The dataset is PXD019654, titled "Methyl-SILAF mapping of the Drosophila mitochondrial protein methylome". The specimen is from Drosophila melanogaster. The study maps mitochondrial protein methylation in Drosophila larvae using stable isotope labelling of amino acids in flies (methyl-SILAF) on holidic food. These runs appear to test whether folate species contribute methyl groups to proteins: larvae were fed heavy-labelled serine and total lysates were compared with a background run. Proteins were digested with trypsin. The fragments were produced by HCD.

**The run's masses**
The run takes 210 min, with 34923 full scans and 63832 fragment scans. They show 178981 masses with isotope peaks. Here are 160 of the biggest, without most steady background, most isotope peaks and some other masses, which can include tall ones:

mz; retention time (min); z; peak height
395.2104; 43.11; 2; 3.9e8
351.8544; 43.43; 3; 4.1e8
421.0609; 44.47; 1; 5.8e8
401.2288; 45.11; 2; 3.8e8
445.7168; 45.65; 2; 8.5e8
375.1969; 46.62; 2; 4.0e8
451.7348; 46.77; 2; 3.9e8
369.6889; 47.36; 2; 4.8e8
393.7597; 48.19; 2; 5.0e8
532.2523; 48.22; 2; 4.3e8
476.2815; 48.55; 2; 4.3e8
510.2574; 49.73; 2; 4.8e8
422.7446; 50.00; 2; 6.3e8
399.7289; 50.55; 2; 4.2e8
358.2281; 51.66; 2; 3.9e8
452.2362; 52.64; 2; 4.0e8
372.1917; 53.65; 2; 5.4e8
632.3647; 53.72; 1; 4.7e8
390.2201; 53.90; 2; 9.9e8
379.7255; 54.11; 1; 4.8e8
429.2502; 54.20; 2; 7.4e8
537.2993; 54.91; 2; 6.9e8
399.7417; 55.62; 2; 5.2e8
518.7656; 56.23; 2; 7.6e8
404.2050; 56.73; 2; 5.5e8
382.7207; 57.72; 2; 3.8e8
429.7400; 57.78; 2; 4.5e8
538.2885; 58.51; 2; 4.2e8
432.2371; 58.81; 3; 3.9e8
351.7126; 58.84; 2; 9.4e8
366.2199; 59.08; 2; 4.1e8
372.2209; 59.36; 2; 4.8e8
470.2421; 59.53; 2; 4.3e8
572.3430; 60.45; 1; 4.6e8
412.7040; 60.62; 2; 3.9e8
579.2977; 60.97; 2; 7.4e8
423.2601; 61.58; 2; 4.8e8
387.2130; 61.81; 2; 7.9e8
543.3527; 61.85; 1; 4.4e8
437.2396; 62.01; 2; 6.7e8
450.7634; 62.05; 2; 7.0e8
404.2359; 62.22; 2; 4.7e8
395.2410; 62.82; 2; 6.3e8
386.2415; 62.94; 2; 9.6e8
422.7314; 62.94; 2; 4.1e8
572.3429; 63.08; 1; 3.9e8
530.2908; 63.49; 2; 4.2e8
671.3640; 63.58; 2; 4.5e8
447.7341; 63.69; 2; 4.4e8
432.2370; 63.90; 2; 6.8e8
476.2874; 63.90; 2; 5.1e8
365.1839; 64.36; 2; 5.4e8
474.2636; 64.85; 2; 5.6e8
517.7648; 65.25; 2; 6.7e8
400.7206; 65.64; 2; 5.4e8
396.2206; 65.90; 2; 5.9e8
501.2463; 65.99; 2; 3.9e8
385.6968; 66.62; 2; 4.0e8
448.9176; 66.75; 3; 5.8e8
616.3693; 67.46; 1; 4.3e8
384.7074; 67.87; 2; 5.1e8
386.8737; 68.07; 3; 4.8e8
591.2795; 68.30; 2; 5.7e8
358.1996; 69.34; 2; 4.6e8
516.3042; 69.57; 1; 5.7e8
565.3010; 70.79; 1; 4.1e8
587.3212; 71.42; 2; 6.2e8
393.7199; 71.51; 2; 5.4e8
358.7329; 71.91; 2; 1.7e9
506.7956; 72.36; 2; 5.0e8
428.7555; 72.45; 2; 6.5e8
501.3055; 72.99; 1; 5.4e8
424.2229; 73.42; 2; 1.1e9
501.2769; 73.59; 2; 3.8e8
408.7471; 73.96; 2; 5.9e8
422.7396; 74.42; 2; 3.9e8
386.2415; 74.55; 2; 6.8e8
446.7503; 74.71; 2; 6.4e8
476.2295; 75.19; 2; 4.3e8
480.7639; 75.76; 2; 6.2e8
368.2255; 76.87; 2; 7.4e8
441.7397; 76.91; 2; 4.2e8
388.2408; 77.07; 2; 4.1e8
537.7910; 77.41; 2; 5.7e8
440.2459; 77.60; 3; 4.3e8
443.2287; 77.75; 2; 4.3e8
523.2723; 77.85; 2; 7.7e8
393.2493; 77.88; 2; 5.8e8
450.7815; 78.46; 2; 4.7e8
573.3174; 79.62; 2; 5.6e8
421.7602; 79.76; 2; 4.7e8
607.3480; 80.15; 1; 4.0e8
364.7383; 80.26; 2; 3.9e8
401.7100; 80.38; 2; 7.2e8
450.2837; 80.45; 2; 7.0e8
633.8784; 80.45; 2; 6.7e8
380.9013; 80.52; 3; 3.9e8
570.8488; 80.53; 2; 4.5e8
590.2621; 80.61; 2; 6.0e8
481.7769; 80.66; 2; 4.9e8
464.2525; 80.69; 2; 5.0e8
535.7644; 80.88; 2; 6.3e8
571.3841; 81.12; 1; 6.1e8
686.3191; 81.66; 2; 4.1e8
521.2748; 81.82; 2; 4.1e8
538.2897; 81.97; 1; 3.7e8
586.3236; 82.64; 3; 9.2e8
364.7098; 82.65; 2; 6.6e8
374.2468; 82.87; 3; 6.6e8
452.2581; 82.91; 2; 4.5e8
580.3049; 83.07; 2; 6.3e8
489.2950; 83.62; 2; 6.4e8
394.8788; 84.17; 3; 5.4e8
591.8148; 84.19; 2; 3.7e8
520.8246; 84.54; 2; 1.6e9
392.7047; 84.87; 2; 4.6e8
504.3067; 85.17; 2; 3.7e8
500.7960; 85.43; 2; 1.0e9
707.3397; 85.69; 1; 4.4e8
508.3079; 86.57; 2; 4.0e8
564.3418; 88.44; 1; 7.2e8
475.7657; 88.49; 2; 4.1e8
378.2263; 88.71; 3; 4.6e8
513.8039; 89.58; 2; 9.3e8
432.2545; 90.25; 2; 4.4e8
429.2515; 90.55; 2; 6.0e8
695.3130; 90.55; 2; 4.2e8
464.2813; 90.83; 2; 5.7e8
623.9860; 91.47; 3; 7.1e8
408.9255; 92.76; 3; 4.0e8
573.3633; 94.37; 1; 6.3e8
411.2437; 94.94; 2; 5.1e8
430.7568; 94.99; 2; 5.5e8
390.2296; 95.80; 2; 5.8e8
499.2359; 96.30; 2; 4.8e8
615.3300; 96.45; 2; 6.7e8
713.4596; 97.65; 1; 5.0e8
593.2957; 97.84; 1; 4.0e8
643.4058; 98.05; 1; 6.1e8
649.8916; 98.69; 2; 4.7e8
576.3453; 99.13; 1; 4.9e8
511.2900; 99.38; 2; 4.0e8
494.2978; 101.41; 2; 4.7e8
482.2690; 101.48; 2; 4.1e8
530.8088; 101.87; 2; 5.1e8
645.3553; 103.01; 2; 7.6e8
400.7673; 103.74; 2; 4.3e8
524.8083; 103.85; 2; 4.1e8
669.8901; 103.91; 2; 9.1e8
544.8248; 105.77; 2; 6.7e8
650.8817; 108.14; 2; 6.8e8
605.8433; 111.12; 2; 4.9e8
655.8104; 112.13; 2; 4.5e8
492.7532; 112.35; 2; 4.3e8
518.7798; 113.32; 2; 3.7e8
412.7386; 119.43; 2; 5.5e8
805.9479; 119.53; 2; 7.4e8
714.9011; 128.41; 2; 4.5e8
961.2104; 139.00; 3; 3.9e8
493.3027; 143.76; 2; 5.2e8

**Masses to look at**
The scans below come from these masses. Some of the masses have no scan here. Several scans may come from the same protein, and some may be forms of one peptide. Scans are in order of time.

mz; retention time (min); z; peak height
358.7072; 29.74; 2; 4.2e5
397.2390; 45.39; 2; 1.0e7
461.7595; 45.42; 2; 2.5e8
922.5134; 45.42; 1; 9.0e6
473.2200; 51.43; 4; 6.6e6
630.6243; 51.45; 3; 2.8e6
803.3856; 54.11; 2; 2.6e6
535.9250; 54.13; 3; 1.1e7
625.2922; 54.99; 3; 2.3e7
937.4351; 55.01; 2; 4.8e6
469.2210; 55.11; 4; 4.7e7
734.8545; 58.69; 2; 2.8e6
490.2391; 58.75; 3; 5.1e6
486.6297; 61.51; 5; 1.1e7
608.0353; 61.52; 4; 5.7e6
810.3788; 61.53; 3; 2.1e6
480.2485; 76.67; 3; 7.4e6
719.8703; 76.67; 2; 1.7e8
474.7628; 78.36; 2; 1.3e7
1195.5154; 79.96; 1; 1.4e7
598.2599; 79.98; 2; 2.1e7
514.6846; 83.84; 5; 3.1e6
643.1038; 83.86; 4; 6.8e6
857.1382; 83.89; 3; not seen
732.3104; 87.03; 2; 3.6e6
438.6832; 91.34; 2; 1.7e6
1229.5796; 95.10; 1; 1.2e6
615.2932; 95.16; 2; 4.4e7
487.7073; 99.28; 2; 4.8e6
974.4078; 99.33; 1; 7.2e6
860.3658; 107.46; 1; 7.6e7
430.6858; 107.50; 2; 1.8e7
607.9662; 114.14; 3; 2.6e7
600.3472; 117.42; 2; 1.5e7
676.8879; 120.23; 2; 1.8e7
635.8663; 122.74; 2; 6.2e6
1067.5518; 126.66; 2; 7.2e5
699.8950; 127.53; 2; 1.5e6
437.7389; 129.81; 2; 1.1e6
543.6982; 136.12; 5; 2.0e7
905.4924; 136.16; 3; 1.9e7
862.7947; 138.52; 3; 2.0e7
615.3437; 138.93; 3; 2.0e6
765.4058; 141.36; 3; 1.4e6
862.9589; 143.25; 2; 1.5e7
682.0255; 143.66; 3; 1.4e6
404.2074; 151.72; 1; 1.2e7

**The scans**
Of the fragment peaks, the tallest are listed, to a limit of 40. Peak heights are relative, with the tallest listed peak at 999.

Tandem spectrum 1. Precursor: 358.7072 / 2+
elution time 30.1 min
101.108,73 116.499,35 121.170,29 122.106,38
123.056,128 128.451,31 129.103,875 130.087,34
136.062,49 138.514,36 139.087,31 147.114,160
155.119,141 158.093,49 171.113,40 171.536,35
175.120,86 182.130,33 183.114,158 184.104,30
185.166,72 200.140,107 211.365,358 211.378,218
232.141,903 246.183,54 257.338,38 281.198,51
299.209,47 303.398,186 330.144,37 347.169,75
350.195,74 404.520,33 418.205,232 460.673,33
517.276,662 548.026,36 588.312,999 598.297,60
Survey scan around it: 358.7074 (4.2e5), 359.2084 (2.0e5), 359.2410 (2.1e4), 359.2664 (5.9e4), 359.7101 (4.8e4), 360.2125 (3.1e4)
Best candidate: KAVADGR (near certain)
Source protein: GM14349p (anon-WO0153538.36, Q9VAC1)
Labelled peaks: 101.11: a1, 158.09: y1-NH3, 171.11: AV internal, 175.12: y1, 182.13: b2-H2O, 183.11: b2-NH3, 200.14: b2, 232.14: y2, 281.20: b3-H2O, 299.21: b3, 330.14: y3-NH3, 347.17: y3, 350.20: p-NH3++, 418.21: y4, 517.28: y5, 588.31: y6

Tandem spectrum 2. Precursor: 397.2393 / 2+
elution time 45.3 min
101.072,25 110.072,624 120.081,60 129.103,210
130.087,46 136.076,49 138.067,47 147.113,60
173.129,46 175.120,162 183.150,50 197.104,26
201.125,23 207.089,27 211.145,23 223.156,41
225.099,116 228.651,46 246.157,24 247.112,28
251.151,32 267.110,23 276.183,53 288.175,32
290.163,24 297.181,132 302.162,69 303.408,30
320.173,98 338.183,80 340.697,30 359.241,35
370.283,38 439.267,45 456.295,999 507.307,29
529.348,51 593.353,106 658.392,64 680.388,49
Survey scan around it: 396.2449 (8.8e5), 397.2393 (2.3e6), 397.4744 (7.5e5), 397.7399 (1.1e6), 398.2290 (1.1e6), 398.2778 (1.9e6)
Best candidate: LSHPIAR (near certain)
Source protein: GM14349p (anon-WO0153538.36, Q9VAC1)
Labelled peaks: 110.07: imm(H), 173.13: a2, 175.12: y1, 183.15: PI-CO internal, 197.10: SH-CO internal, 201.13: b2, 207.09: SH-H2O internal, 211.15: PI internal, 225.10: SH internal, 228.65: y4++, 246.16: y2, 297.18: y5++, 320.17: b3-H2O, 338.18: b3, 340.70: y6++, 359.24: y3, 439.27: y4-NH3, 456.30: y4, 593.35: y5, 680.39: y6

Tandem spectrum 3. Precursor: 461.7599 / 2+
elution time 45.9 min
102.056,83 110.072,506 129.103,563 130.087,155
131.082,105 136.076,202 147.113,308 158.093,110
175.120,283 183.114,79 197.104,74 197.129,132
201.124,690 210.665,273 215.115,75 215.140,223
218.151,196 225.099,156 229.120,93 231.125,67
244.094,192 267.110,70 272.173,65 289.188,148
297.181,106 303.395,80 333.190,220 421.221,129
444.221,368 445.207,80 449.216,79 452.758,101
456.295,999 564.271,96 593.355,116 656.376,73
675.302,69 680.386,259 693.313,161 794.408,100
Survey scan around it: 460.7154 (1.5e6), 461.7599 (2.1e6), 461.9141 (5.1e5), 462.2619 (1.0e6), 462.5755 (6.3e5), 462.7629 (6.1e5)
Relative to scan 2, the neutral mass is about 129.04 Da heavier. The peaks in common include scan 2's y1, y4, y5, y5++ and y6.
Best candidate: ELSHPIAR (near certain)
Source protein: GM14349p (anon-WO0153538.36, Q9VAC1)
Labelled peaks: 102.06: a1, 110.07: imm(H), 158.09: y1-NH3, 175.12: y1, 215.14: a2, 297.18: y5++, 449.22: b4-H2O, 452.76: p-H2O++, 456.30: y4, 593.36: y5, 680.39: y6

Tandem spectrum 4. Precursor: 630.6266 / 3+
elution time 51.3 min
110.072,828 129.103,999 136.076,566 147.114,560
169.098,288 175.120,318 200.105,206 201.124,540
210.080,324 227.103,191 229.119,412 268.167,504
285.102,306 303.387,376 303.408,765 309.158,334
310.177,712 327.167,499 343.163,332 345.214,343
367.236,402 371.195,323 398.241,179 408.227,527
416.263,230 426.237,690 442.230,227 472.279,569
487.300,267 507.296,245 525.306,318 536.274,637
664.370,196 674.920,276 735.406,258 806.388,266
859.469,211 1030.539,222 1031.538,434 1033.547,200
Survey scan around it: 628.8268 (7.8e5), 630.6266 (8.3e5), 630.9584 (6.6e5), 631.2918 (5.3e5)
Best candidate: HM(+15.99)HTEGPGEYAKPEYK (very likely)
Source protein: GM14349p (anon-WO0153538.36, Q9VAC1)
Labelled peaks: 110.07: imm(H), 129.10: y1-H2O, 136.08: imm(Y), 147.11: y1, 285.10: b2, 310.18: y2, 426.24: AKPE internal, 536.27: y4, 664.37: y5, 735.41: y6

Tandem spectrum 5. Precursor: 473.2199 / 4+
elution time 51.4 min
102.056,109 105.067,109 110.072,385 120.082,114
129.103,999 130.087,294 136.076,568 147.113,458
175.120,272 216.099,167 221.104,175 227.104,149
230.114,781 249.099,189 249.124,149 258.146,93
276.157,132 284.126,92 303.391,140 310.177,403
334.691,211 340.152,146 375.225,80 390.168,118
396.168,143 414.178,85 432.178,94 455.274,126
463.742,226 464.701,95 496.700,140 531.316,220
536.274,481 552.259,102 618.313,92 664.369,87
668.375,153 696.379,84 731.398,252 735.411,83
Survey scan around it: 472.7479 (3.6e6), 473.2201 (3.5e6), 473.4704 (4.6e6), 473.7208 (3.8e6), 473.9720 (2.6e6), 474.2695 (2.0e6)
The same neutral mass as scan 4, in a different charge state and at about the same time. Recurring here: scan 4's y1, y2, y4, y5 and y6.
Best candidate: HM(+15.99)HTEGPGEYAKPEYK (likely) or HMHTEGP(+15.99)GEYAKPEYK (long shot)
Source protein: GM14349p (anon-WO0153538.36, Q9VAC1)
Labelled peaks, assuming the first: 102.06: imm(E), 110.07: imm(H), 129.10: y1-H2O, 130.09: y1-NH3, 136.08: imm(Y), 147.11: y1, 221.10: b2-CH4SO, 284.13: EGP internal, 310.18: y2, 390.17: PEY internal, 432.18: b8++, 496.70: b9++, 536.27: y4, 664.37: y5, 735.41: y6

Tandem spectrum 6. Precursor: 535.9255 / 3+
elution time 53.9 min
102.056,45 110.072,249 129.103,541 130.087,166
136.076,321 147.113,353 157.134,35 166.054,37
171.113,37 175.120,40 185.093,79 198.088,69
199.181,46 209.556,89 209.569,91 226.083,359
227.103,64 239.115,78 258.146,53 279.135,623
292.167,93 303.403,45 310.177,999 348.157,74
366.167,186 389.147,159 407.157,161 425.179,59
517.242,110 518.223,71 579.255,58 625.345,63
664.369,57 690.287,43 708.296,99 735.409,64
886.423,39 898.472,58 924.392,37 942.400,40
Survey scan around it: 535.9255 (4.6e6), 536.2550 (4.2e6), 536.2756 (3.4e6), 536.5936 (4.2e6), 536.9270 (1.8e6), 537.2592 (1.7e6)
Against scan 4, this peptide measures about 284.10 Da lighter. The peaks in common include that scan's y1, y2, y5 and y6.
Best candidate: HTEGPGEYAKPEYK (near certain)
Source protein: GM14349p (anon-WO0153538.36, Q9VAC1)
Labelled peaks: 102.06: imm(E), 110.07: imm(H), 129.10: y1-H2O, 130.09: y1-NH3, 136.08: imm(Y), 147.11: y1, 227.10: PE internal, 239.12: b2, 292.17: y2-H2O, 310.18: y2, 425.18: b4, 518.22: PGEYA internal, 579.26: b6, 664.37: y5, 690.29: b7-H2O, 708.30: b7, 735.41: y6, 898.47: y7, 924.39: b9-H2O, 942.40: b9

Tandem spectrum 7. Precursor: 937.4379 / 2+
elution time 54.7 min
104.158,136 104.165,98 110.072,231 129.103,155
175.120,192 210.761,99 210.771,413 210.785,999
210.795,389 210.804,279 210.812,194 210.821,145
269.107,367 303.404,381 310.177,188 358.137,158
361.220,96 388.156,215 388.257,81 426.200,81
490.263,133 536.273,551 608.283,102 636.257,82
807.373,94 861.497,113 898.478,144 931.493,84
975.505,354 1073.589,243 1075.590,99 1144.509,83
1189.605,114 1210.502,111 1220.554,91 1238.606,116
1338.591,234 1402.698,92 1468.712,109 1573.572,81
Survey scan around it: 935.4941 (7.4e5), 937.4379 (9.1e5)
Compared with scan 4, this peptide measures about 16.00 Da lighter. Shared peaks include that scan's y2 and y4. Shifted by that mass: that scan's b2 to 269.11.
Best candidate: HMHTEGPGEYAKPEYK (very likely)
Source protein: GM14349p (anon-WO0153538.36, Q9VAC1)
Labelled peaks: 110.07: imm(H), 129.10: y1-H2O, 269.11: b2, 310.18: y2, 388.16: b3-H2O, 536.27: y4, 636.26: b5, 898.48: y7, 1210.50: b11, 1238.61: y11, 1338.59: b12, 1468.71: y13

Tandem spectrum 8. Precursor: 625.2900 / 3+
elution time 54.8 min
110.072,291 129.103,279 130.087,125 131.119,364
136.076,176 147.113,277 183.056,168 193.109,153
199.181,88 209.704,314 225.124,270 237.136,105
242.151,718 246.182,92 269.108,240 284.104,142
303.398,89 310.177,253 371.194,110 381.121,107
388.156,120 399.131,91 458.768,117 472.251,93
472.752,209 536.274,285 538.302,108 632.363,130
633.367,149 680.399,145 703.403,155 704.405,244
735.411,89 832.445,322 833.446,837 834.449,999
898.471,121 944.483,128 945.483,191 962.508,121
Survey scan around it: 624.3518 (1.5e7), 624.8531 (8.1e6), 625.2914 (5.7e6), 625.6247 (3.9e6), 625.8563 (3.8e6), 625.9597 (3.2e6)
The same neutral mass as scan 7, in a different charge state and at about the same time. Recurring here: that scan's b2, y2, y4 and y7.
Best candidate: HMHTEGPGEYAKPEYK (very likely)
Source protein: GM14349p (anon-WO0153538.36, Q9VAC1)
Labelled peaks: 110.07: imm(H), 129.10: y1-H2O, 130.09: y1-NH3, 136.08: imm(Y), 147.11: y1, 269.11: b2, 310.18: y2, 388.16: b3-H2O, 536.27: y4, 735.41: y6, 898.47: y7

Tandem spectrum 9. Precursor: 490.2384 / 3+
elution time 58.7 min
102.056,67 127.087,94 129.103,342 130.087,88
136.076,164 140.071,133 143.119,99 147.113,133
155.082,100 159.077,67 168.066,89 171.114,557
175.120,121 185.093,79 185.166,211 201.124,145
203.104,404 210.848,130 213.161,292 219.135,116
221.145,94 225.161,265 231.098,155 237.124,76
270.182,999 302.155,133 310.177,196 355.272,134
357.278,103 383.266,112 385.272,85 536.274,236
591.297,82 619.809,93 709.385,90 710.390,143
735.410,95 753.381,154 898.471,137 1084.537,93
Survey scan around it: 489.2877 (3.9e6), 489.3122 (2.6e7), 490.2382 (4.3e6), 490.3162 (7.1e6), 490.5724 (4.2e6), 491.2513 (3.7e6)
Relative to scan 6, the neutral mass is about 137.06 Da lighter. Shared peaks include scan 6's y1, y2, y6 and y7.
Best candidate: TEGPGEYAKPEYK (near certain)
Source protein: GM14349p (anon-WO0153538.36, Q9VAC1)
Labelled peaks: 102.06: imm(E), 129.10: y1-H2O, 130.09: y1-NH3, 136.08: imm(Y), 147.11: y1, 203.10: a2, 231.10: b2, 310.18: y2, 536.27: y4, 591.30: y10++, 619.81: y11++, 735.41: y6, 898.47: y7, 1084.54: y9

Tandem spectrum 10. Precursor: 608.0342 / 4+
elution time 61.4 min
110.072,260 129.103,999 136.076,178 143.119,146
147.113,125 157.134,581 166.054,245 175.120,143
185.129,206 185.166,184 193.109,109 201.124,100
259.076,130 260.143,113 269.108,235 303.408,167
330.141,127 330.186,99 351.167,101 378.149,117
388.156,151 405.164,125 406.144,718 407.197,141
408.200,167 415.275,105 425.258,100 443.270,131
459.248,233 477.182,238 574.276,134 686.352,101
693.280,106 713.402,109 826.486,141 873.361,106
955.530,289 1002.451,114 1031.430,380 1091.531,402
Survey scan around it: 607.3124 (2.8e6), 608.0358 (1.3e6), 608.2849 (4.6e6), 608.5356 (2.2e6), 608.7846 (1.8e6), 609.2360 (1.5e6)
Best candidate: HMHTEGPGEYAKPEYKDHFR (very likely)
Source protein: GM14349p (anon-WO0153538.36, Q9VAC1)
Labelled peaks: 110.07: imm(H), 136.08: imm(Y), 175.12: y1, 269.11: b2, 388.16: b3-H2O, 407.20: YKD internal, 459.25: y3, 574.28: y4, 693.28: b6, 1091.53: y8

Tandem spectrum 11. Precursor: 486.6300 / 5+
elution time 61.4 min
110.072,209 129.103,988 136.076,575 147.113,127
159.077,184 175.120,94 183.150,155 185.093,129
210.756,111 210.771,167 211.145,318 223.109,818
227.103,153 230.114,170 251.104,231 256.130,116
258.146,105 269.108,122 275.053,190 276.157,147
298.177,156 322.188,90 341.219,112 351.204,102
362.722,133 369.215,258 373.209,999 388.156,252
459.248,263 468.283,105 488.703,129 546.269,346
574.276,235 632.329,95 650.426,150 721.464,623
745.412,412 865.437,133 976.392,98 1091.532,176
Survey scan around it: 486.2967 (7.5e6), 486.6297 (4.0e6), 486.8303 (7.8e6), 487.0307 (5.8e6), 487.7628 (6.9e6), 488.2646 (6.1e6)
Same neutral mass as scan 10, in a different charge state and at about the same time. The peaks in common include that scan's b2, y1, y3, y4 and y8.
Best candidate: HMHTEGPGEYAKPEYKDHFR (very likely)
Source protein: GM14349p (anon-WO0153538.36, Q9VAC1)
Labelled peaks: 110.07: imm(H), 136.08: imm(Y), 175.12: y1, 269.11: b2, 322.19: y2, 388.16: b3-H2O, 459.25: y3, 488.70: b9++, 546.27: y8++, 574.28: y4, 865.44: y6, 976.39: b9, 1091.53: y8

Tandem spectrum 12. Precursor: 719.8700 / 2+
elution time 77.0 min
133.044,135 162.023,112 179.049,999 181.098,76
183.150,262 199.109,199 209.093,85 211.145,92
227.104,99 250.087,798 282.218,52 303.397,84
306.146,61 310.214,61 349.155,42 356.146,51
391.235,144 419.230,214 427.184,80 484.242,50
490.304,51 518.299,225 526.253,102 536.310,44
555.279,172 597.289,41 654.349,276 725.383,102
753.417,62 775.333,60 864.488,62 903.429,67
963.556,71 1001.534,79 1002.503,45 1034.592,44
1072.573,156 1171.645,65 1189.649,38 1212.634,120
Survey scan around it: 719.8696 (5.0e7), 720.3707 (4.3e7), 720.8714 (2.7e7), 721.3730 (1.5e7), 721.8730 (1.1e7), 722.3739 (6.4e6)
Best candidate: EPPIVKPEEAVAC(+57.02) (near certain)
Source protein: GM14349p (anon-WO0153538.36, Q9VAC1)
Labelled peaks: 133.04: imm(C(cam)), 179.05: y1, 183.15: PI-CO internal, 199.11: a2, 209.09: b2-H2O, 211.15: PI internal, 227.10: b2, 250.09: y2, 306.15: b3-H2O, 310.21: PIV internal, 349.16: y3, 356.15: PEE internal, 419.23: b4-H2O, 427.18: PEEA internal, 484.24: KPEE internal, 518.30: b5-H2O, 526.25: PEEAV internal, 536.31: b5, 597.29: PEEAVA internal, 775.33: y7, 903.43: y8, 1001.53: b9-H2O, 1002.50: y9, 1072.57: b10-H2O, 1171.65: b11-H2O, 1189.65: b11, 1212.63: y11

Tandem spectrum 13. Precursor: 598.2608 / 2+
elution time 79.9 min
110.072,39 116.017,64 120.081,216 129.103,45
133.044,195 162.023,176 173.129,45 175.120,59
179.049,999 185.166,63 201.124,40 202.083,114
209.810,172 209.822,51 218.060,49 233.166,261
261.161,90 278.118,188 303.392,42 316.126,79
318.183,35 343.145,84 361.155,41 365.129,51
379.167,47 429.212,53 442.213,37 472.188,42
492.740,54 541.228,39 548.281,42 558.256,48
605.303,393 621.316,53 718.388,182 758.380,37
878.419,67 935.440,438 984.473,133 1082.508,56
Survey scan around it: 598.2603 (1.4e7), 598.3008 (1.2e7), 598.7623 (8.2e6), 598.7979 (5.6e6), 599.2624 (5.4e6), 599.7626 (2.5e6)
Best candidate: SNNLEC(+57.02)VTVC(+57.02) (near certain)
Source protein: GM14349p (anon-WO0153538.36, Q9VAC1)
Labelled peaks: 133.04: imm(C(cam)), 179.05: y1, 202.08: b2, 278.12: y2, 316.13: b3, 361.16: y3-H2O, 379.17: y3, 429.21: b4, 541.23: b5-NH3, 558.26: b5

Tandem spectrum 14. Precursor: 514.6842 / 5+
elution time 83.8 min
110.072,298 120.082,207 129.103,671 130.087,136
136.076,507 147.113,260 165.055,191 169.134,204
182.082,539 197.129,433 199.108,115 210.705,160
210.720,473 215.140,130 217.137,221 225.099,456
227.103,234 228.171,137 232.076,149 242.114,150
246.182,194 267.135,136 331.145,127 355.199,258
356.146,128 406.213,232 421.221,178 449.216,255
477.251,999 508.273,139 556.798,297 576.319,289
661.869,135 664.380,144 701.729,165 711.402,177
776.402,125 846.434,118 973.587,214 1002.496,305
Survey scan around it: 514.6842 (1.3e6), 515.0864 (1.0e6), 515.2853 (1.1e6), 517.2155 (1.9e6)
Best candidate: ELSHPIAREPPIVKPEEAVAC(+57.02)VK (very likely)
Source protein: GM14349p (anon-WO0153538.36, Q9VAC1)
Labelled peaks: 110.07: imm(H), 129.10: y1-H2O, 130.09: y1-NH3, 147.11: y1, 199.11: EP-CO internal, 215.14: a2, 225.10: SH internal, 227.10: EP internal, 228.17: y2-H2O, 232.08: AC(+57.02) internal, 246.18: y2, 331.15: VAC(+57.02) internal, 355.20: KPE internal, 356.15: PEE internal, 406.21: y3, 449.22: b4-H2O, 477.25: y4, 508.27: b9-H2O++, 556.80: b10-H2O++, 576.32: y5, 661.87: b12-H2O++, 664.38: PIAREP internal, 701.73: y19+++, 711.40: b13-H2O++, 776.40: y7, 1002.50: y9

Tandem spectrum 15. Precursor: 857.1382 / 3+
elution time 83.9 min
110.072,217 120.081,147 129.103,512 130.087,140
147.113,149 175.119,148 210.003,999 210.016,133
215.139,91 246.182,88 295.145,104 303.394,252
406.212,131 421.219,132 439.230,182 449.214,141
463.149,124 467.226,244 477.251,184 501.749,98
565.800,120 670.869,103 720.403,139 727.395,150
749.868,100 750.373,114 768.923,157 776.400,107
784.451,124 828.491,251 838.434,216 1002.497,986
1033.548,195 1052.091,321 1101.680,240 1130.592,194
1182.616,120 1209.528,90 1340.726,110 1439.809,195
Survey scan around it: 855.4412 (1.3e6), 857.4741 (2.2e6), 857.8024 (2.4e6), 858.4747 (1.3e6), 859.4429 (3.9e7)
Same neutral mass as scan 14, at another charge and at about the same time. The peaks in common include scan 14's y1, y2, y3, y4, y7 and y9.
Best candidate: ELSHPIAREPPIVKPEEAVAC(+57.02)VK (near certain)
Source protein: GM14349p (anon-WO0153538.36, Q9VAC1)
Labelled peaks: 110.07: imm(H), 129.10: y1-H2O, 130.09: y1-NH3, 147.11: y1, 215.14: a2, 246.18: y2, 406.21: y3, 439.23: a4, 449.21: b4-H2O, 467.23: b4, 477.25: y4, 501.75: y9++, 565.80: b10++, 670.87: b12++, 720.40: b13++, 768.92: y14++, 776.40: y7, 784.45: b14++, 1002.50: y9, 1033.55: b9, 1052.09: y19++, 1130.59: b10, 1340.73: b12, 1439.81: b13

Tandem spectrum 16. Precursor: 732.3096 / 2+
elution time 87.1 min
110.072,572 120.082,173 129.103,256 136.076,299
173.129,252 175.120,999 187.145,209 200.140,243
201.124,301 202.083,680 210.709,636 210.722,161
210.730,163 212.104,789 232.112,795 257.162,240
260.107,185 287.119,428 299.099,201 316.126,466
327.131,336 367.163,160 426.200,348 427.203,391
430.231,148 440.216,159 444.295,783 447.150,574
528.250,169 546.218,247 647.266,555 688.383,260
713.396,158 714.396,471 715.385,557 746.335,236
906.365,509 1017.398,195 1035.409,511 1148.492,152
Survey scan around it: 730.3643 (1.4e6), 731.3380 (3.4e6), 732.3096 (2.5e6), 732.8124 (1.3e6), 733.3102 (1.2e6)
Compared with scan 13, this peptide measures about 268.10 Da heavier. Recurring here: that scan's b2 and b3. Moved by the same mass: that scan's y1 to 447.15 (y3 here), y2 to 546.22 (y4 here), y3 to 647.27 (y5 here).
Best candidate: SNNLEC(+57.02)VTVC(+57.02)HM (near certain)
Source protein: GM14349p (anon-WO0153538.36, Q9VAC1)
Labelled peaks: 110.07: imm(H), 202.08: b2, 287.12: y2, 299.10: b3-NH3, 316.13: b3, 447.15: y3, 546.22: y4, 647.27: y5, 746.34: y6, 906.37: y7, 1017.40: y8-H2O, 1035.41: y8, 1148.49: y9

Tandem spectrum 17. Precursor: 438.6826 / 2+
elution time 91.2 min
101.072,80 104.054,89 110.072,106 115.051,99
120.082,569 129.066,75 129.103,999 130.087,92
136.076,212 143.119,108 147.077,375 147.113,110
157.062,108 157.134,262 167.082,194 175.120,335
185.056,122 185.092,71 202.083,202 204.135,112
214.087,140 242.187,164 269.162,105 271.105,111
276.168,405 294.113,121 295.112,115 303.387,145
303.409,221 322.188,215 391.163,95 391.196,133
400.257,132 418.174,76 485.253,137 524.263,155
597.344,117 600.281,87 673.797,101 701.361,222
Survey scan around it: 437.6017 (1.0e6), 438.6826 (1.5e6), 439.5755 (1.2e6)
Best candidate: SNSFFM(+15.99)GA (toss-up)
Source protein: GM14349p (anon-WO0153538.36, Q9VAC1), if the peptide is right
Labelled peaks: 104.05: imm(M), 120.08: imm(F), 129.07: y2-H2O, 147.08: y2, 185.06: b2-NH3, 202.08: b2, 271.11: b3-H2O, 294.11: y3, 418.17: b4-H2O

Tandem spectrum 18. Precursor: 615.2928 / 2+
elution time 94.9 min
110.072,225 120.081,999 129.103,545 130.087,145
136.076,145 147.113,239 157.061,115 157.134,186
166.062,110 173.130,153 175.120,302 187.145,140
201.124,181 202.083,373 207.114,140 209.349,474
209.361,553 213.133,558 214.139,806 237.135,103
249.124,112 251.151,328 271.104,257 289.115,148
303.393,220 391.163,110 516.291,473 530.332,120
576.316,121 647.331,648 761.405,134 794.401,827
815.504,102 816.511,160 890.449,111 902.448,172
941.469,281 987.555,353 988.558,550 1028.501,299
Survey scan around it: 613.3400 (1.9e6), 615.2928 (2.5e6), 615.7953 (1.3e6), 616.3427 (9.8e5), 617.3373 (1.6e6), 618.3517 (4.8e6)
Best candidate: SNSFFMGANVR (near certain)
Source protein: GM14349p (anon-WO0153538.36, Q9VAC1)
Labelled peaks: 120.08: imm(F), 175.12: y1, 202.08: b2, 271.10: b3-H2O, 289.12: b3, 516.29: y5, 647.33: y6, 794.40: y7, 941.47: y8, 1028.50: y9

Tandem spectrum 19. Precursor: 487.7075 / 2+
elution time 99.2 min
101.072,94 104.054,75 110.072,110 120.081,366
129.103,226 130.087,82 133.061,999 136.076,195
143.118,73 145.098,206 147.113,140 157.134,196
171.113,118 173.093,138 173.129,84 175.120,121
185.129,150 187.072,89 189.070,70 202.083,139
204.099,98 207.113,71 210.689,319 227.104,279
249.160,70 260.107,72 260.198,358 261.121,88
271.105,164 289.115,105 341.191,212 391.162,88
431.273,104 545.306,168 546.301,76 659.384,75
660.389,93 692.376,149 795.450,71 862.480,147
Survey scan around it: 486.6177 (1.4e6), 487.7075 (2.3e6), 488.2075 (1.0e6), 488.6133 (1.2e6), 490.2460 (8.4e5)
Against scan 18, the neutral mass is about 255.17 Da lighter. The peaks in common include that scan's b2 and b3. Shifted by that mass: that scan's y5 to 261.12 (y3 here).
Best candidate: SNSFFMGAN (near certain)
Source protein: GM14349p (anon-WO0153538.36, Q9VAC1)
Labelled peaks: 104.05: imm(M), 120.08: imm(F), 133.06: y1, 187.07: y2-NH3, 202.08: b2, 204.10: y2, 260.11: MGA internal, 261.12: y3, 271.11: b3-H2O, 289.12: b3

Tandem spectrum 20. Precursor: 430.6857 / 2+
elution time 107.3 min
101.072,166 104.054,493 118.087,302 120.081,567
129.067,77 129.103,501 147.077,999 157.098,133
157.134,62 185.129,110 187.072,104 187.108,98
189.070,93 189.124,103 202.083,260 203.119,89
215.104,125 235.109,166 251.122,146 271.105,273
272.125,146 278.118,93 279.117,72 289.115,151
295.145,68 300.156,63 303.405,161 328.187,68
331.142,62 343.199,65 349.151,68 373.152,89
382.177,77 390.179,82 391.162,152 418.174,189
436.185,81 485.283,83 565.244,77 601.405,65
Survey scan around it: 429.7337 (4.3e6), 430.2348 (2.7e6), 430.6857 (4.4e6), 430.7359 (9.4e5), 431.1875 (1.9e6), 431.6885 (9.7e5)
Against scan 19, this peptide measures about 114.04 Da lighter. Shared peaks include scan 19's b2 and b3. Shifted by that mass: scan 19's y3 to 147.08 (y2 here).
Best candidate: SNSFFMGA (near certain)
Source protein: GM14349p (anon-WO0153538.36, Q9VAC1)
Labelled peaks: 104.05: imm(M), 120.08: imm(F), 129.07: y2-H2O, 147.08: y2, 189.07: MG internal, 202.08: b2, 235.11: SF internal, 251.12: FM-CO internal, 271.11: b3-H2O, 278.12: y3, 279.12: FM internal, 289.12: b3, 295.15: FF internal, 331.14: NSF-H2O internal, 349.15: NSF internal, 382.18: SFF internal, 418.17: b4-H2O, 436.19: b4, 565.24: b5-H2O

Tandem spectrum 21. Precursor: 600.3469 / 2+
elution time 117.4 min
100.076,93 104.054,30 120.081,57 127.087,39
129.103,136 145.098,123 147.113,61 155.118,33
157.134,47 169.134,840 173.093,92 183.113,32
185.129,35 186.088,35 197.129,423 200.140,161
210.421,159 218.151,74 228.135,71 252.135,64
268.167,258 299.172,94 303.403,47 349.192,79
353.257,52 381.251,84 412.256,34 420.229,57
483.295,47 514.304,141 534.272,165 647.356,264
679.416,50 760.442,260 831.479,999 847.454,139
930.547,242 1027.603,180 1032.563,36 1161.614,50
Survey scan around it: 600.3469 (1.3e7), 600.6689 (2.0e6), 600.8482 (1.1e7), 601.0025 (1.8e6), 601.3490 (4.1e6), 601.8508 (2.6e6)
Best candidate: ATPVALLNAMAK (near certain)
Source protein: GM14349p (anon-WO0153538.36, Q9VAC1)
Labelled peaks: 104.05: imm(M), 129.10: y1-H2O, 145.10: a2, 147.11: y1, 157.13: AL-CO internal, 169.13: PV-CO internal, 173.09: b2, 185.13: AL internal, 186.09: NA internal, 197.13: PV internal, 200.14: y2-H2O, 218.15: y2, 228.14: LN internal, 252.14: b3-H2O, 268.17: PVA internal, 299.17: LNA internal, 349.19: y3, 381.25: PVAL internal, 412.26: ALLN internal, 420.23: y4, 514.30: y10++, 534.27: y5, 647.36: y6, 760.44: y7, 831.48: y8, 930.55: y9, 1027.60: y10

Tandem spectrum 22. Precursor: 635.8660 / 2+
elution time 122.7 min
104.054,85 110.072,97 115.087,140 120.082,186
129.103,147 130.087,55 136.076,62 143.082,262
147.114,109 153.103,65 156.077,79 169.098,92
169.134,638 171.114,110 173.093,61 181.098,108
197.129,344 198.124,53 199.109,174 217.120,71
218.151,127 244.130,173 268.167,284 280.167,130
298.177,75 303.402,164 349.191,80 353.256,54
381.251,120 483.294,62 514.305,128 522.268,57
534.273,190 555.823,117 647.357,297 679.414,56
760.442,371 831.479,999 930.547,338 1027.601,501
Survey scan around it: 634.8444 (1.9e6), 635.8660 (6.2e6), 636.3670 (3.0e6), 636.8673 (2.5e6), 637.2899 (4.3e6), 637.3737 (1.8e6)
Relative to scan 21, this peptide measures about 71.04 Da heavier. Recurring here: that scan's y3, y5, y6, y7, y8, y9, y10 and y10++. Moved by the same mass: that scan's b2 to 244.13 (b3 here).
Best candidate: AATPVALLNAMAK (near certain)
Source protein: GM14349p (anon-WO0153538.36, Q9VAC1)
Labelled peaks: 104.05: imm(M), 115.09: a2, 129.10: y1-H2O, 130.09: y1-NH3, 143.08: b2, 147.11: y1, 169.13: PV-CO internal, 171.11: VA internal, 173.09: AT internal, 181.10: TP-H2O internal, 197.13: PV internal, 199.11: TP internal, 218.15: y2, 244.13: b3, 268.17: PVA internal, 280.17: TPV-H2O internal, 298.18: TPV internal, 349.19: y3, 381.25: PVAL internal, 514.31: y10++, 534.27: y5, 555.82: y11-H2O++, 647.36: y6, 760.44: y7, 831.48: y8, 930.55: y9, 1027.60: y10

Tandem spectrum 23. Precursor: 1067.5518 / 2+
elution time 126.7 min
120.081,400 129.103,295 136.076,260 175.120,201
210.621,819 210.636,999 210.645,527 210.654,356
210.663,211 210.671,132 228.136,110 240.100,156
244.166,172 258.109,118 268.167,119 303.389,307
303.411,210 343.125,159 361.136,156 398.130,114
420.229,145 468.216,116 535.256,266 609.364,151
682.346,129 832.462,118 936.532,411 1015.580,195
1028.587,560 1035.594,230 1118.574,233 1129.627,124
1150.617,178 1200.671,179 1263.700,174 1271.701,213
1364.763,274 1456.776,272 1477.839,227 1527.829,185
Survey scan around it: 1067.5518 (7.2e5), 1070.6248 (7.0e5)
Best candidate: SGDTVFAGGAAATPVALLN(+0.98)AMAK (very likely)
Source protein: GM14349p (anon-WO0153538.36, Q9VAC1)
Labelled peaks: 120.08: imm(F), 129.10: y1-H2O, 268.17: PVA internal, 343.13: b4-H2O, 361.14: b4, 420.23: y4, 535.26: y5, 609.36: PVALLN(+0.98) internal, 832.46: y8, 1028.59: y10, 1129.63: y11, 1200.67: y12, 1271.70: y13, 1456.78: y16, 1527.83: y17

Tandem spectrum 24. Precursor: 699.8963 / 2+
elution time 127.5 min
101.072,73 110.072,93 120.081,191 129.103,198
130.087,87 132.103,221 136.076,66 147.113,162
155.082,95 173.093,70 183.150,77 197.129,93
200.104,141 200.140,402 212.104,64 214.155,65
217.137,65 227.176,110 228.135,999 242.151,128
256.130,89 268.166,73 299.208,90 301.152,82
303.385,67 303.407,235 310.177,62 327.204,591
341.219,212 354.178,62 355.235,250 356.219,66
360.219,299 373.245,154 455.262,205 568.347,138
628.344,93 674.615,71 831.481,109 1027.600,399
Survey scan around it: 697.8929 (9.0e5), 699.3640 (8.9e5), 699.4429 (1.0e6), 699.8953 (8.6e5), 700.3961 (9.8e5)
Against scan 22, the neutral mass is about 128.06 Da heavier. Recurring here: scan 22's y1, y8 and y10.
Best candidate: GAAATPVALLNAMAK (very likely)
Source protein: GM14349p (anon-WO0153538.36, Q9VAC1)
Labelled peaks: 101.07: a2, 129.10: y1-H2O, 130.09: y1-NH3, 147.11: y1, 200.10: b3, 200.14: y2-H2O, 354.18: b5-H2O, 831.48: y8, 1027.60: y10

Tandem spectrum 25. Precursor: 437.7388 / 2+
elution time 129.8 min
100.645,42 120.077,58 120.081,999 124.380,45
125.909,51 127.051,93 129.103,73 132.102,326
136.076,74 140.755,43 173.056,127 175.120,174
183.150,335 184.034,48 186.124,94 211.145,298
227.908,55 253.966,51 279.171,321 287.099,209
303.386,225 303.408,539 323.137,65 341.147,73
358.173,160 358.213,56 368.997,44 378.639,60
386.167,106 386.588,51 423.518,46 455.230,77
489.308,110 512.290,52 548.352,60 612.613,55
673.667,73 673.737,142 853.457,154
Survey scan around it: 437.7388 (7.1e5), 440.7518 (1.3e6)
Best candidate: GDNVPIFL (near certain)
Source protein: GM14349p (anon-WO0153538.36, Q9VAC1)
Labelled peaks: 120.08: imm(F), 132.10: y1, 173.06: b2, 279.17: y2, 287.10: b3, 358.17: a4, 358.21: PIF internal, 386.17: b4, 489.31: y4

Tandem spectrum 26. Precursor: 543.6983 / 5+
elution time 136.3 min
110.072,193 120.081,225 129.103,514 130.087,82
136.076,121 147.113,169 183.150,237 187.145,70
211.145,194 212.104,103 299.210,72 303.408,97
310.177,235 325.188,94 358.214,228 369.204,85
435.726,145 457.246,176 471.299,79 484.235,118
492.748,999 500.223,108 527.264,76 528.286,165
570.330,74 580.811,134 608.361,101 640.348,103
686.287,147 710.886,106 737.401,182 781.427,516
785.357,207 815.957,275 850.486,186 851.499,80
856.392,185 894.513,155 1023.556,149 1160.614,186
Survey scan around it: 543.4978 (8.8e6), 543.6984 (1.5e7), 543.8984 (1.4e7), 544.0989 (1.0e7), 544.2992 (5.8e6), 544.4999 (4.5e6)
Best candidate: KAVADGRGDNVPIFLHEIPNLFYK isolated at M+1 (near certain)
Source protein: GM14349p (anon-WO0153538.36, Q9VAC1)
Labelled peaks: 110.07: imm(H), 120.08: imm(F), 129.10: y1-H2O, 130.09: y1-NH3, 136.08: imm(Y), 147.11: y1, 183.15: PI-CO internal, 211.15: PI internal, 212.10: PN internal, 299.21: b3, 310.18: y2, 325.19: IPN internal, 358.21: PIF internal, 369.20: b8-H2O++, 435.73: b9++, 457.25: y3, 471.30: PIFL internal, 484.24: b10-NH3++, 492.75: b10++, 527.26: FLHE internal, 570.33: y4, 580.81: y9++, 608.36: PIFLH internal, 710.89: y11++, 737.40: b8-H2O, 781.43: y6, 815.96: y13++, 894.51: y7, 1023.56: y8, 1160.61: y9

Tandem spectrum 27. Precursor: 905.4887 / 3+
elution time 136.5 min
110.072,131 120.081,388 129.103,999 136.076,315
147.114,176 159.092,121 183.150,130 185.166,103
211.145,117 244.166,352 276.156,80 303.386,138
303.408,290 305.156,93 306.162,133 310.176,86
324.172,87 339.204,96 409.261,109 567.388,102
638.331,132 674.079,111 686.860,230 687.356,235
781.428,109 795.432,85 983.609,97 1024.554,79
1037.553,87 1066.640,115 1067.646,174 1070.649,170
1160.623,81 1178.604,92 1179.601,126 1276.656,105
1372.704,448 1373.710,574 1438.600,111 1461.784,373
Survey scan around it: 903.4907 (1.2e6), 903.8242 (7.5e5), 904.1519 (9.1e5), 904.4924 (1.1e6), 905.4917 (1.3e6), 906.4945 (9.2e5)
Best candidate: KAVADGRGDNVPIFLHEIPNLFYK isolated at M+1 (toss-up) or KAVADGRGDN(+0.98)VPIFLHEIPNLFYK (long shot)
Source protein: GM14349p (anon-WO0153538.36, Q9VAC1), if the peptide is right
Labelled peaks, assuming the first: 110.07: imm(H), 120.08: imm(F), 129.10: y1-H2O, 136.08: imm(Y), 147.11: y1, 310.18: y2, 638.33: b13-H2O++, 781.43: y6, 1160.62: y9, 1276.66: b13-NH3

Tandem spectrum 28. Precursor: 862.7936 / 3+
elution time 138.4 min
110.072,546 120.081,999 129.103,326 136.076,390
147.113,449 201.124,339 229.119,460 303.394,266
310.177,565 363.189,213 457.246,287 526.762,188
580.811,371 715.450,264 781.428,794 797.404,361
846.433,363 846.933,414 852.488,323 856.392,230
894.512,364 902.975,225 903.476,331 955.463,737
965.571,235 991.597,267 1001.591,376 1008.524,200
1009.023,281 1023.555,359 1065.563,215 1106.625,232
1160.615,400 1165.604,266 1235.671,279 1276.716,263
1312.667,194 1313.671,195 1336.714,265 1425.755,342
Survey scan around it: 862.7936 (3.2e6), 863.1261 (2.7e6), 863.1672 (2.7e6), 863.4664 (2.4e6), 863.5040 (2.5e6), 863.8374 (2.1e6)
Best candidate: AVADGRGDNVPIFLHEIPNLFYK isolated at M+1 (near certain)
Source protein: GM14349p (anon-WO0153538.36, Q9VAC1)
Labelled peaks: 110.07: imm(H), 120.08: imm(F), 129.10: y1-H2O, 136.08: imm(Y), 147.11: y1, 310.18: y2, 457.25: y3, 526.76: b11++, 580.81: y9++, 781.43: y6, 846.43: b16++, 846.93: b16++ isotope, 856.39: b9, 894.51: y7, 902.98: b17++, 903.48: b17++ isotope, 955.46: b10, 1008.52: b19++, 1009.02: b19++ isotope, 1023.56: y8, 1160.62: y9, 1165.60: b12, 1312.67: b13, 1313.67: b13 isotope, 1425.76: b14

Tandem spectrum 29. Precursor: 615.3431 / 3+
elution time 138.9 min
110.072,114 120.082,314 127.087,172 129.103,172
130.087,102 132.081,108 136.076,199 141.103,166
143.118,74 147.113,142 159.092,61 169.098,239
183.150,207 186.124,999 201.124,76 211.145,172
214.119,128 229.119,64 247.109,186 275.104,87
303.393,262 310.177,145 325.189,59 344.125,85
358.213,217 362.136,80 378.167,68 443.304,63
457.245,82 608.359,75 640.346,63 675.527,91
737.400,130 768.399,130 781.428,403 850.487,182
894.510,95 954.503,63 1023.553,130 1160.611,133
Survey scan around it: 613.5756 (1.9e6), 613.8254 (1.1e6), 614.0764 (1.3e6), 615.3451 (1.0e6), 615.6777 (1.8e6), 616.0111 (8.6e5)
Best candidate: NVPIFLHEIPNLFYK (near certain)
Source protein: GM14349p (anon-WO0153538.36, Q9VAC1)
Labelled peaks: 110.07: imm(H), 120.08: imm(F), 129.10: y1-H2O, 130.09: y1-NH3, 136.08: imm(Y), 147.11: y1, 183.15: PI-CO internal, 186.12: a2, 211.15: PI internal, 214.12: b2, 310.18: y2, 325.19: IPN internal, 358.21: PIF internal, 457.25: y3, 608.36: PIFLH internal, 737.40: PIFLHE internal, 781.43: y6, 894.51: y7, 1023.55: y8, 1160.61: y9

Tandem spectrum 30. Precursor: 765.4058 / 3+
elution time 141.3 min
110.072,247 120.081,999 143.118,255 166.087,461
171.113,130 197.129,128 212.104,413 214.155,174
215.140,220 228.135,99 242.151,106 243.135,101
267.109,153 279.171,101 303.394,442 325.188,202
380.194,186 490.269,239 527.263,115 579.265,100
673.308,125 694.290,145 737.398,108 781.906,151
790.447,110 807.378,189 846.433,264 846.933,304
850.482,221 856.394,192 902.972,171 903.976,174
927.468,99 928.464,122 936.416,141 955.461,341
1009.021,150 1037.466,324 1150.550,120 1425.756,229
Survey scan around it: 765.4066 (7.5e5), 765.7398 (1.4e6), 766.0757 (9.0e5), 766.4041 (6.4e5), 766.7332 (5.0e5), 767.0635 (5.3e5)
Best candidate: AVADGRGDNVPIFLHEIPNLF (near certain)
Source protein: GM14349p (anon-WO0153538.36, Q9VAC1)
Labelled peaks: 110.07: imm(H), 120.08: imm(F), 143.12: a2, 166.09: y1, 171.11: b2, 197.13: VP internal, 212.10: PN internal, 214.16: a3, 215.14: EI-CO internal, 228.14: NL internal, 242.15: b3, 243.14: EI internal, 267.11: HE internal, 279.17: y2, 325.19: IPN internal, 380.19: LHE internal, 490.27: y4, 527.26: FLHE internal, 737.40: PIFLHE internal, 781.91: b15++, 846.43: b16++, 846.93: b16++ isotope, 856.39: b9, 902.97: b17++, 927.47: a10, 955.46: b10, 1425.76: b14

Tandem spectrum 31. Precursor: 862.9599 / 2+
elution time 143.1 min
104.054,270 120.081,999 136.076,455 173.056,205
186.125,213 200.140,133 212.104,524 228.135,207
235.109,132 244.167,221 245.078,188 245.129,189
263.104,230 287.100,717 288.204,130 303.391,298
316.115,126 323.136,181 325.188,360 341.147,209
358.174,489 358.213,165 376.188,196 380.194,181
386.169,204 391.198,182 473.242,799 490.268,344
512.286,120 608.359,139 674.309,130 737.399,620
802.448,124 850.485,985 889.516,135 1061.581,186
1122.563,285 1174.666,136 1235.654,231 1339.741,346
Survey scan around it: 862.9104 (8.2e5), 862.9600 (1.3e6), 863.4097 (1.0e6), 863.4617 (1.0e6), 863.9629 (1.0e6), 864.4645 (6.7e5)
Compared with scan 30, the neutral mass is about 569.29 Da lighter. Shared peaks include scan 30's y4. Shifted by that mass: that scan's b9 to 287.10 (b3 here), b10 to 386.17 (b4 here).
Best candidate: GDNVPIFLHEIPNLF (likely)
Source protein: GM14349p (anon-WO0153538.36, Q9VAC1), if the peptide is right
Labelled peaks: 120.08: imm(F), 173.06: b2, 287.10: b3, 325.19: IPN internal, 358.17: a4, 358.21: PIF internal, 376.19: y3-NH3, 380.19: LHE internal, 386.17: b4, 473.24: y4-NH3, 490.27: y4, 608.36: PIFLH internal, 737.40: PIFLHE internal, 1122.56: b10, 1235.65: b11, 1339.74: y11

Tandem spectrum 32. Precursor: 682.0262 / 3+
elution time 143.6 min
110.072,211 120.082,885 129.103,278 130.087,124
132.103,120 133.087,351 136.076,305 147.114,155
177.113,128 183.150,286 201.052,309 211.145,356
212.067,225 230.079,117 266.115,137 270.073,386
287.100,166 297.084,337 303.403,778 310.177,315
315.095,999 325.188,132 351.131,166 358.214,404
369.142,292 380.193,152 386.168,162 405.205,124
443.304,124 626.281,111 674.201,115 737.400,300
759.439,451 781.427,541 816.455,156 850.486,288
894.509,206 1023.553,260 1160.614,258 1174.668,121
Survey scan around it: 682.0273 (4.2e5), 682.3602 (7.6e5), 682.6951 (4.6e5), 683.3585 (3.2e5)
Compared with scan 29, this peptide measures about 200.05 Da heavier. Recurring here: that scan's y1, y2, y6, y7, y8 and y9.
Best candidate: (+27.99)-GDNVPIFLHEIPNLFYK (toss-up)
Source protein: GM14349p (anon-WO0153538.36, Q9VAC1), if the peptide is right
Labelled peaks: 110.07: imm(H), 120.08: imm(F), 129.10: y1-H2O, 130.09: y1-NH3, 136.08: imm(Y), 147.11: y1, 183.15: PI-CO internal, 201.05: b2, 211.15: PI internal, 230.08: DN internal, 287.10: a3, 297.08: b3-H2O, 310.18: y2, 315.10: b3, 325.19: IPN internal, 358.21: PIF internal, 380.19: LHE internal, 737.40: PIFLHE internal, 781.43: y6, 894.51: y7, 1023.55: y8, 1160.61: y9

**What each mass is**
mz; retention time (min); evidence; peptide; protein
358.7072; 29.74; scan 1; KAVADGR; GM14349p (Q9VAC1)
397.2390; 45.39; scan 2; LSHPIAR; GM14349p (Q9VAC1)
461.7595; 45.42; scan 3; ELSHPIAR; GM14349p (Q9VAC1)
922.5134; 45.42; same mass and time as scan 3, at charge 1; ELSHPIAR; GM14349p (Q9VAC1)
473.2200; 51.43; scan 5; HM(+15.99)HTEGPGEYAKPEYK (site uncertain); GM14349p (Q9VAC1)
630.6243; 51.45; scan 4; HM(+15.99)HTEGPGEYAKPEYK; GM14349p (Q9VAC1)
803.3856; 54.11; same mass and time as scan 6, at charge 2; HTEGPGEYAKPEYK; GM14349p (Q9VAC1)
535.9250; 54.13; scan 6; HTEGPGEYAKPEYK; GM14349p (Q9VAC1)
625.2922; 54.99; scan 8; HMHTEGPGEYAKPEYK; GM14349p (Q9VAC1)
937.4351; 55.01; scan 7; HMHTEGPGEYAKPEYK; GM14349p (Q9VAC1)
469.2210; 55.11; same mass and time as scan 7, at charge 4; HMHTEGPGEYAKPEYK; GM14349p (Q9VAC1)
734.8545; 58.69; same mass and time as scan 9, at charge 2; TEGPGEYAKPEYK; GM14349p (Q9VAC1)
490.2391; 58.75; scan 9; TEGPGEYAKPEYK; GM14349p (Q9VAC1)
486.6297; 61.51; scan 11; HMHTEGPGEYAKPEYKDHFR; GM14349p (Q9VAC1)
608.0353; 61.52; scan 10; HMHTEGPGEYAKPEYKDHFR; GM14349p (Q9VAC1)
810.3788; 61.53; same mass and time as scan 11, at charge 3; HMHTEGPGEYAKPEYKDHFR; GM14349p (Q9VAC1)
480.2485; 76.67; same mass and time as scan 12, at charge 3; EPPIVKPEEAVAC(+57.02); GM14349p (Q9VAC1)
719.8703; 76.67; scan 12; EPPIVKPEEAVAC(+57.02); GM14349p (Q9VAC1)
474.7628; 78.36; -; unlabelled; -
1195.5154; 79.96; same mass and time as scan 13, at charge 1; SNNLEC(+57.02)VTVC(+57.02); GM14349p (Q9VAC1)
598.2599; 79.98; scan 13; SNNLEC(+57.02)VTVC(+57.02); GM14349p (Q9VAC1)
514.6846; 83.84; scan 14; ELSHPIAREPPIVKPEEAVAC(+57.02)VK; GM14349p (Q9VAC1)
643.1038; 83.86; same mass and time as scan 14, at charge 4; ELSHPIAREPPIVKPEEAVAC(+57.02)VK; GM14349p (Q9VAC1)
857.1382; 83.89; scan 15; ELSHPIAREPPIVKPEEAVAC(+57.02)VK; GM14349p (Q9VAC1)
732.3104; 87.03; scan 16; SNNLEC(+57.02)VTVC(+57.02)HM; GM14349p (Q9VAC1)
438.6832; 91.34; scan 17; SNSFFM(+15.99)GA (uncertain); GM14349p (Q9VAC1), if the peptide is right
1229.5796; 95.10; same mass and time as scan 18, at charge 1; SNSFFMGANVR; GM14349p (Q9VAC1)
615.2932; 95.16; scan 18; SNSFFMGANVR; GM14349p (Q9VAC1)
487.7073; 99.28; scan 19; SNSFFMGAN; GM14349p (Q9VAC1)
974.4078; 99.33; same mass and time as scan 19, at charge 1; SNSFFMGAN; GM14349p (Q9VAC1)
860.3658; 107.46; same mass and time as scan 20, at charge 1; SNSFFMGA; GM14349p (Q9VAC1)
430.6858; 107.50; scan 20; SNSFFMGA; GM14349p (Q9VAC1)
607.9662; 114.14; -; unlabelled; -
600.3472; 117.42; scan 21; ATPVALLNAMAK; GM14349p (Q9VAC1)
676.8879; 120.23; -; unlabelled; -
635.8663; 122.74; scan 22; AATPVALLNAMAK; GM14349p (Q9VAC1)
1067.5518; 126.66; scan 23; SGDTVFAGGAAATPVALLN(+0.98)AMAK; GM14349p (Q9VAC1)
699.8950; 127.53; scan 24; GAAATPVALLNAMAK; GM14349p (Q9VAC1)
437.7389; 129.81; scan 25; GDNVPIFL; GM14349p (Q9VAC1)
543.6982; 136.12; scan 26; KAVADGRGDNVPIFLHEIPNLFYK isolated at M+1; GM14349p (Q9VAC1)
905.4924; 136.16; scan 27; KAVADGRGDNVPIFLHEIPNLFYK isolated at M+1 (only a guess); GM14349p (Q9VAC1), if the peptide is right
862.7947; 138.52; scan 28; AVADGRGDNVPIFLHEIPNLFYK isolated at M+1; GM14349p (Q9VAC1)
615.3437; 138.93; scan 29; NVPIFLHEIPNLFYK; GM14349p (Q9VAC1)
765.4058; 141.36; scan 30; AVADGRGDNVPIFLHEIPNLF; GM14349p (Q9VAC1)
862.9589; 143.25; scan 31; GDNVPIFLHEIPNLF (uncertain); GM14349p (Q9VAC1), if the peptide is right
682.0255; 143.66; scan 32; (+27.99)-GDNVPIFLHEIPNLFYK (uncertain); GM14349p (Q9VAC1), if the peptide is right
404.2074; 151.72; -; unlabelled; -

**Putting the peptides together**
- Scans 1, 2, 3, 4, 5, 6, 7, 8, 9, 10, 11, 12, 13, 14, 15, 16, 18, 19, 20, 21, 22, 23, 24, 25, 26, 28, 29 and 30: 23 peptides of GM14349p (anon-WO0153538.36, Q9VAC1). These scans cover residues 37-82 and 86-150 of its 477 residues. Scans 17, 27, 31 and 32 may belong here too.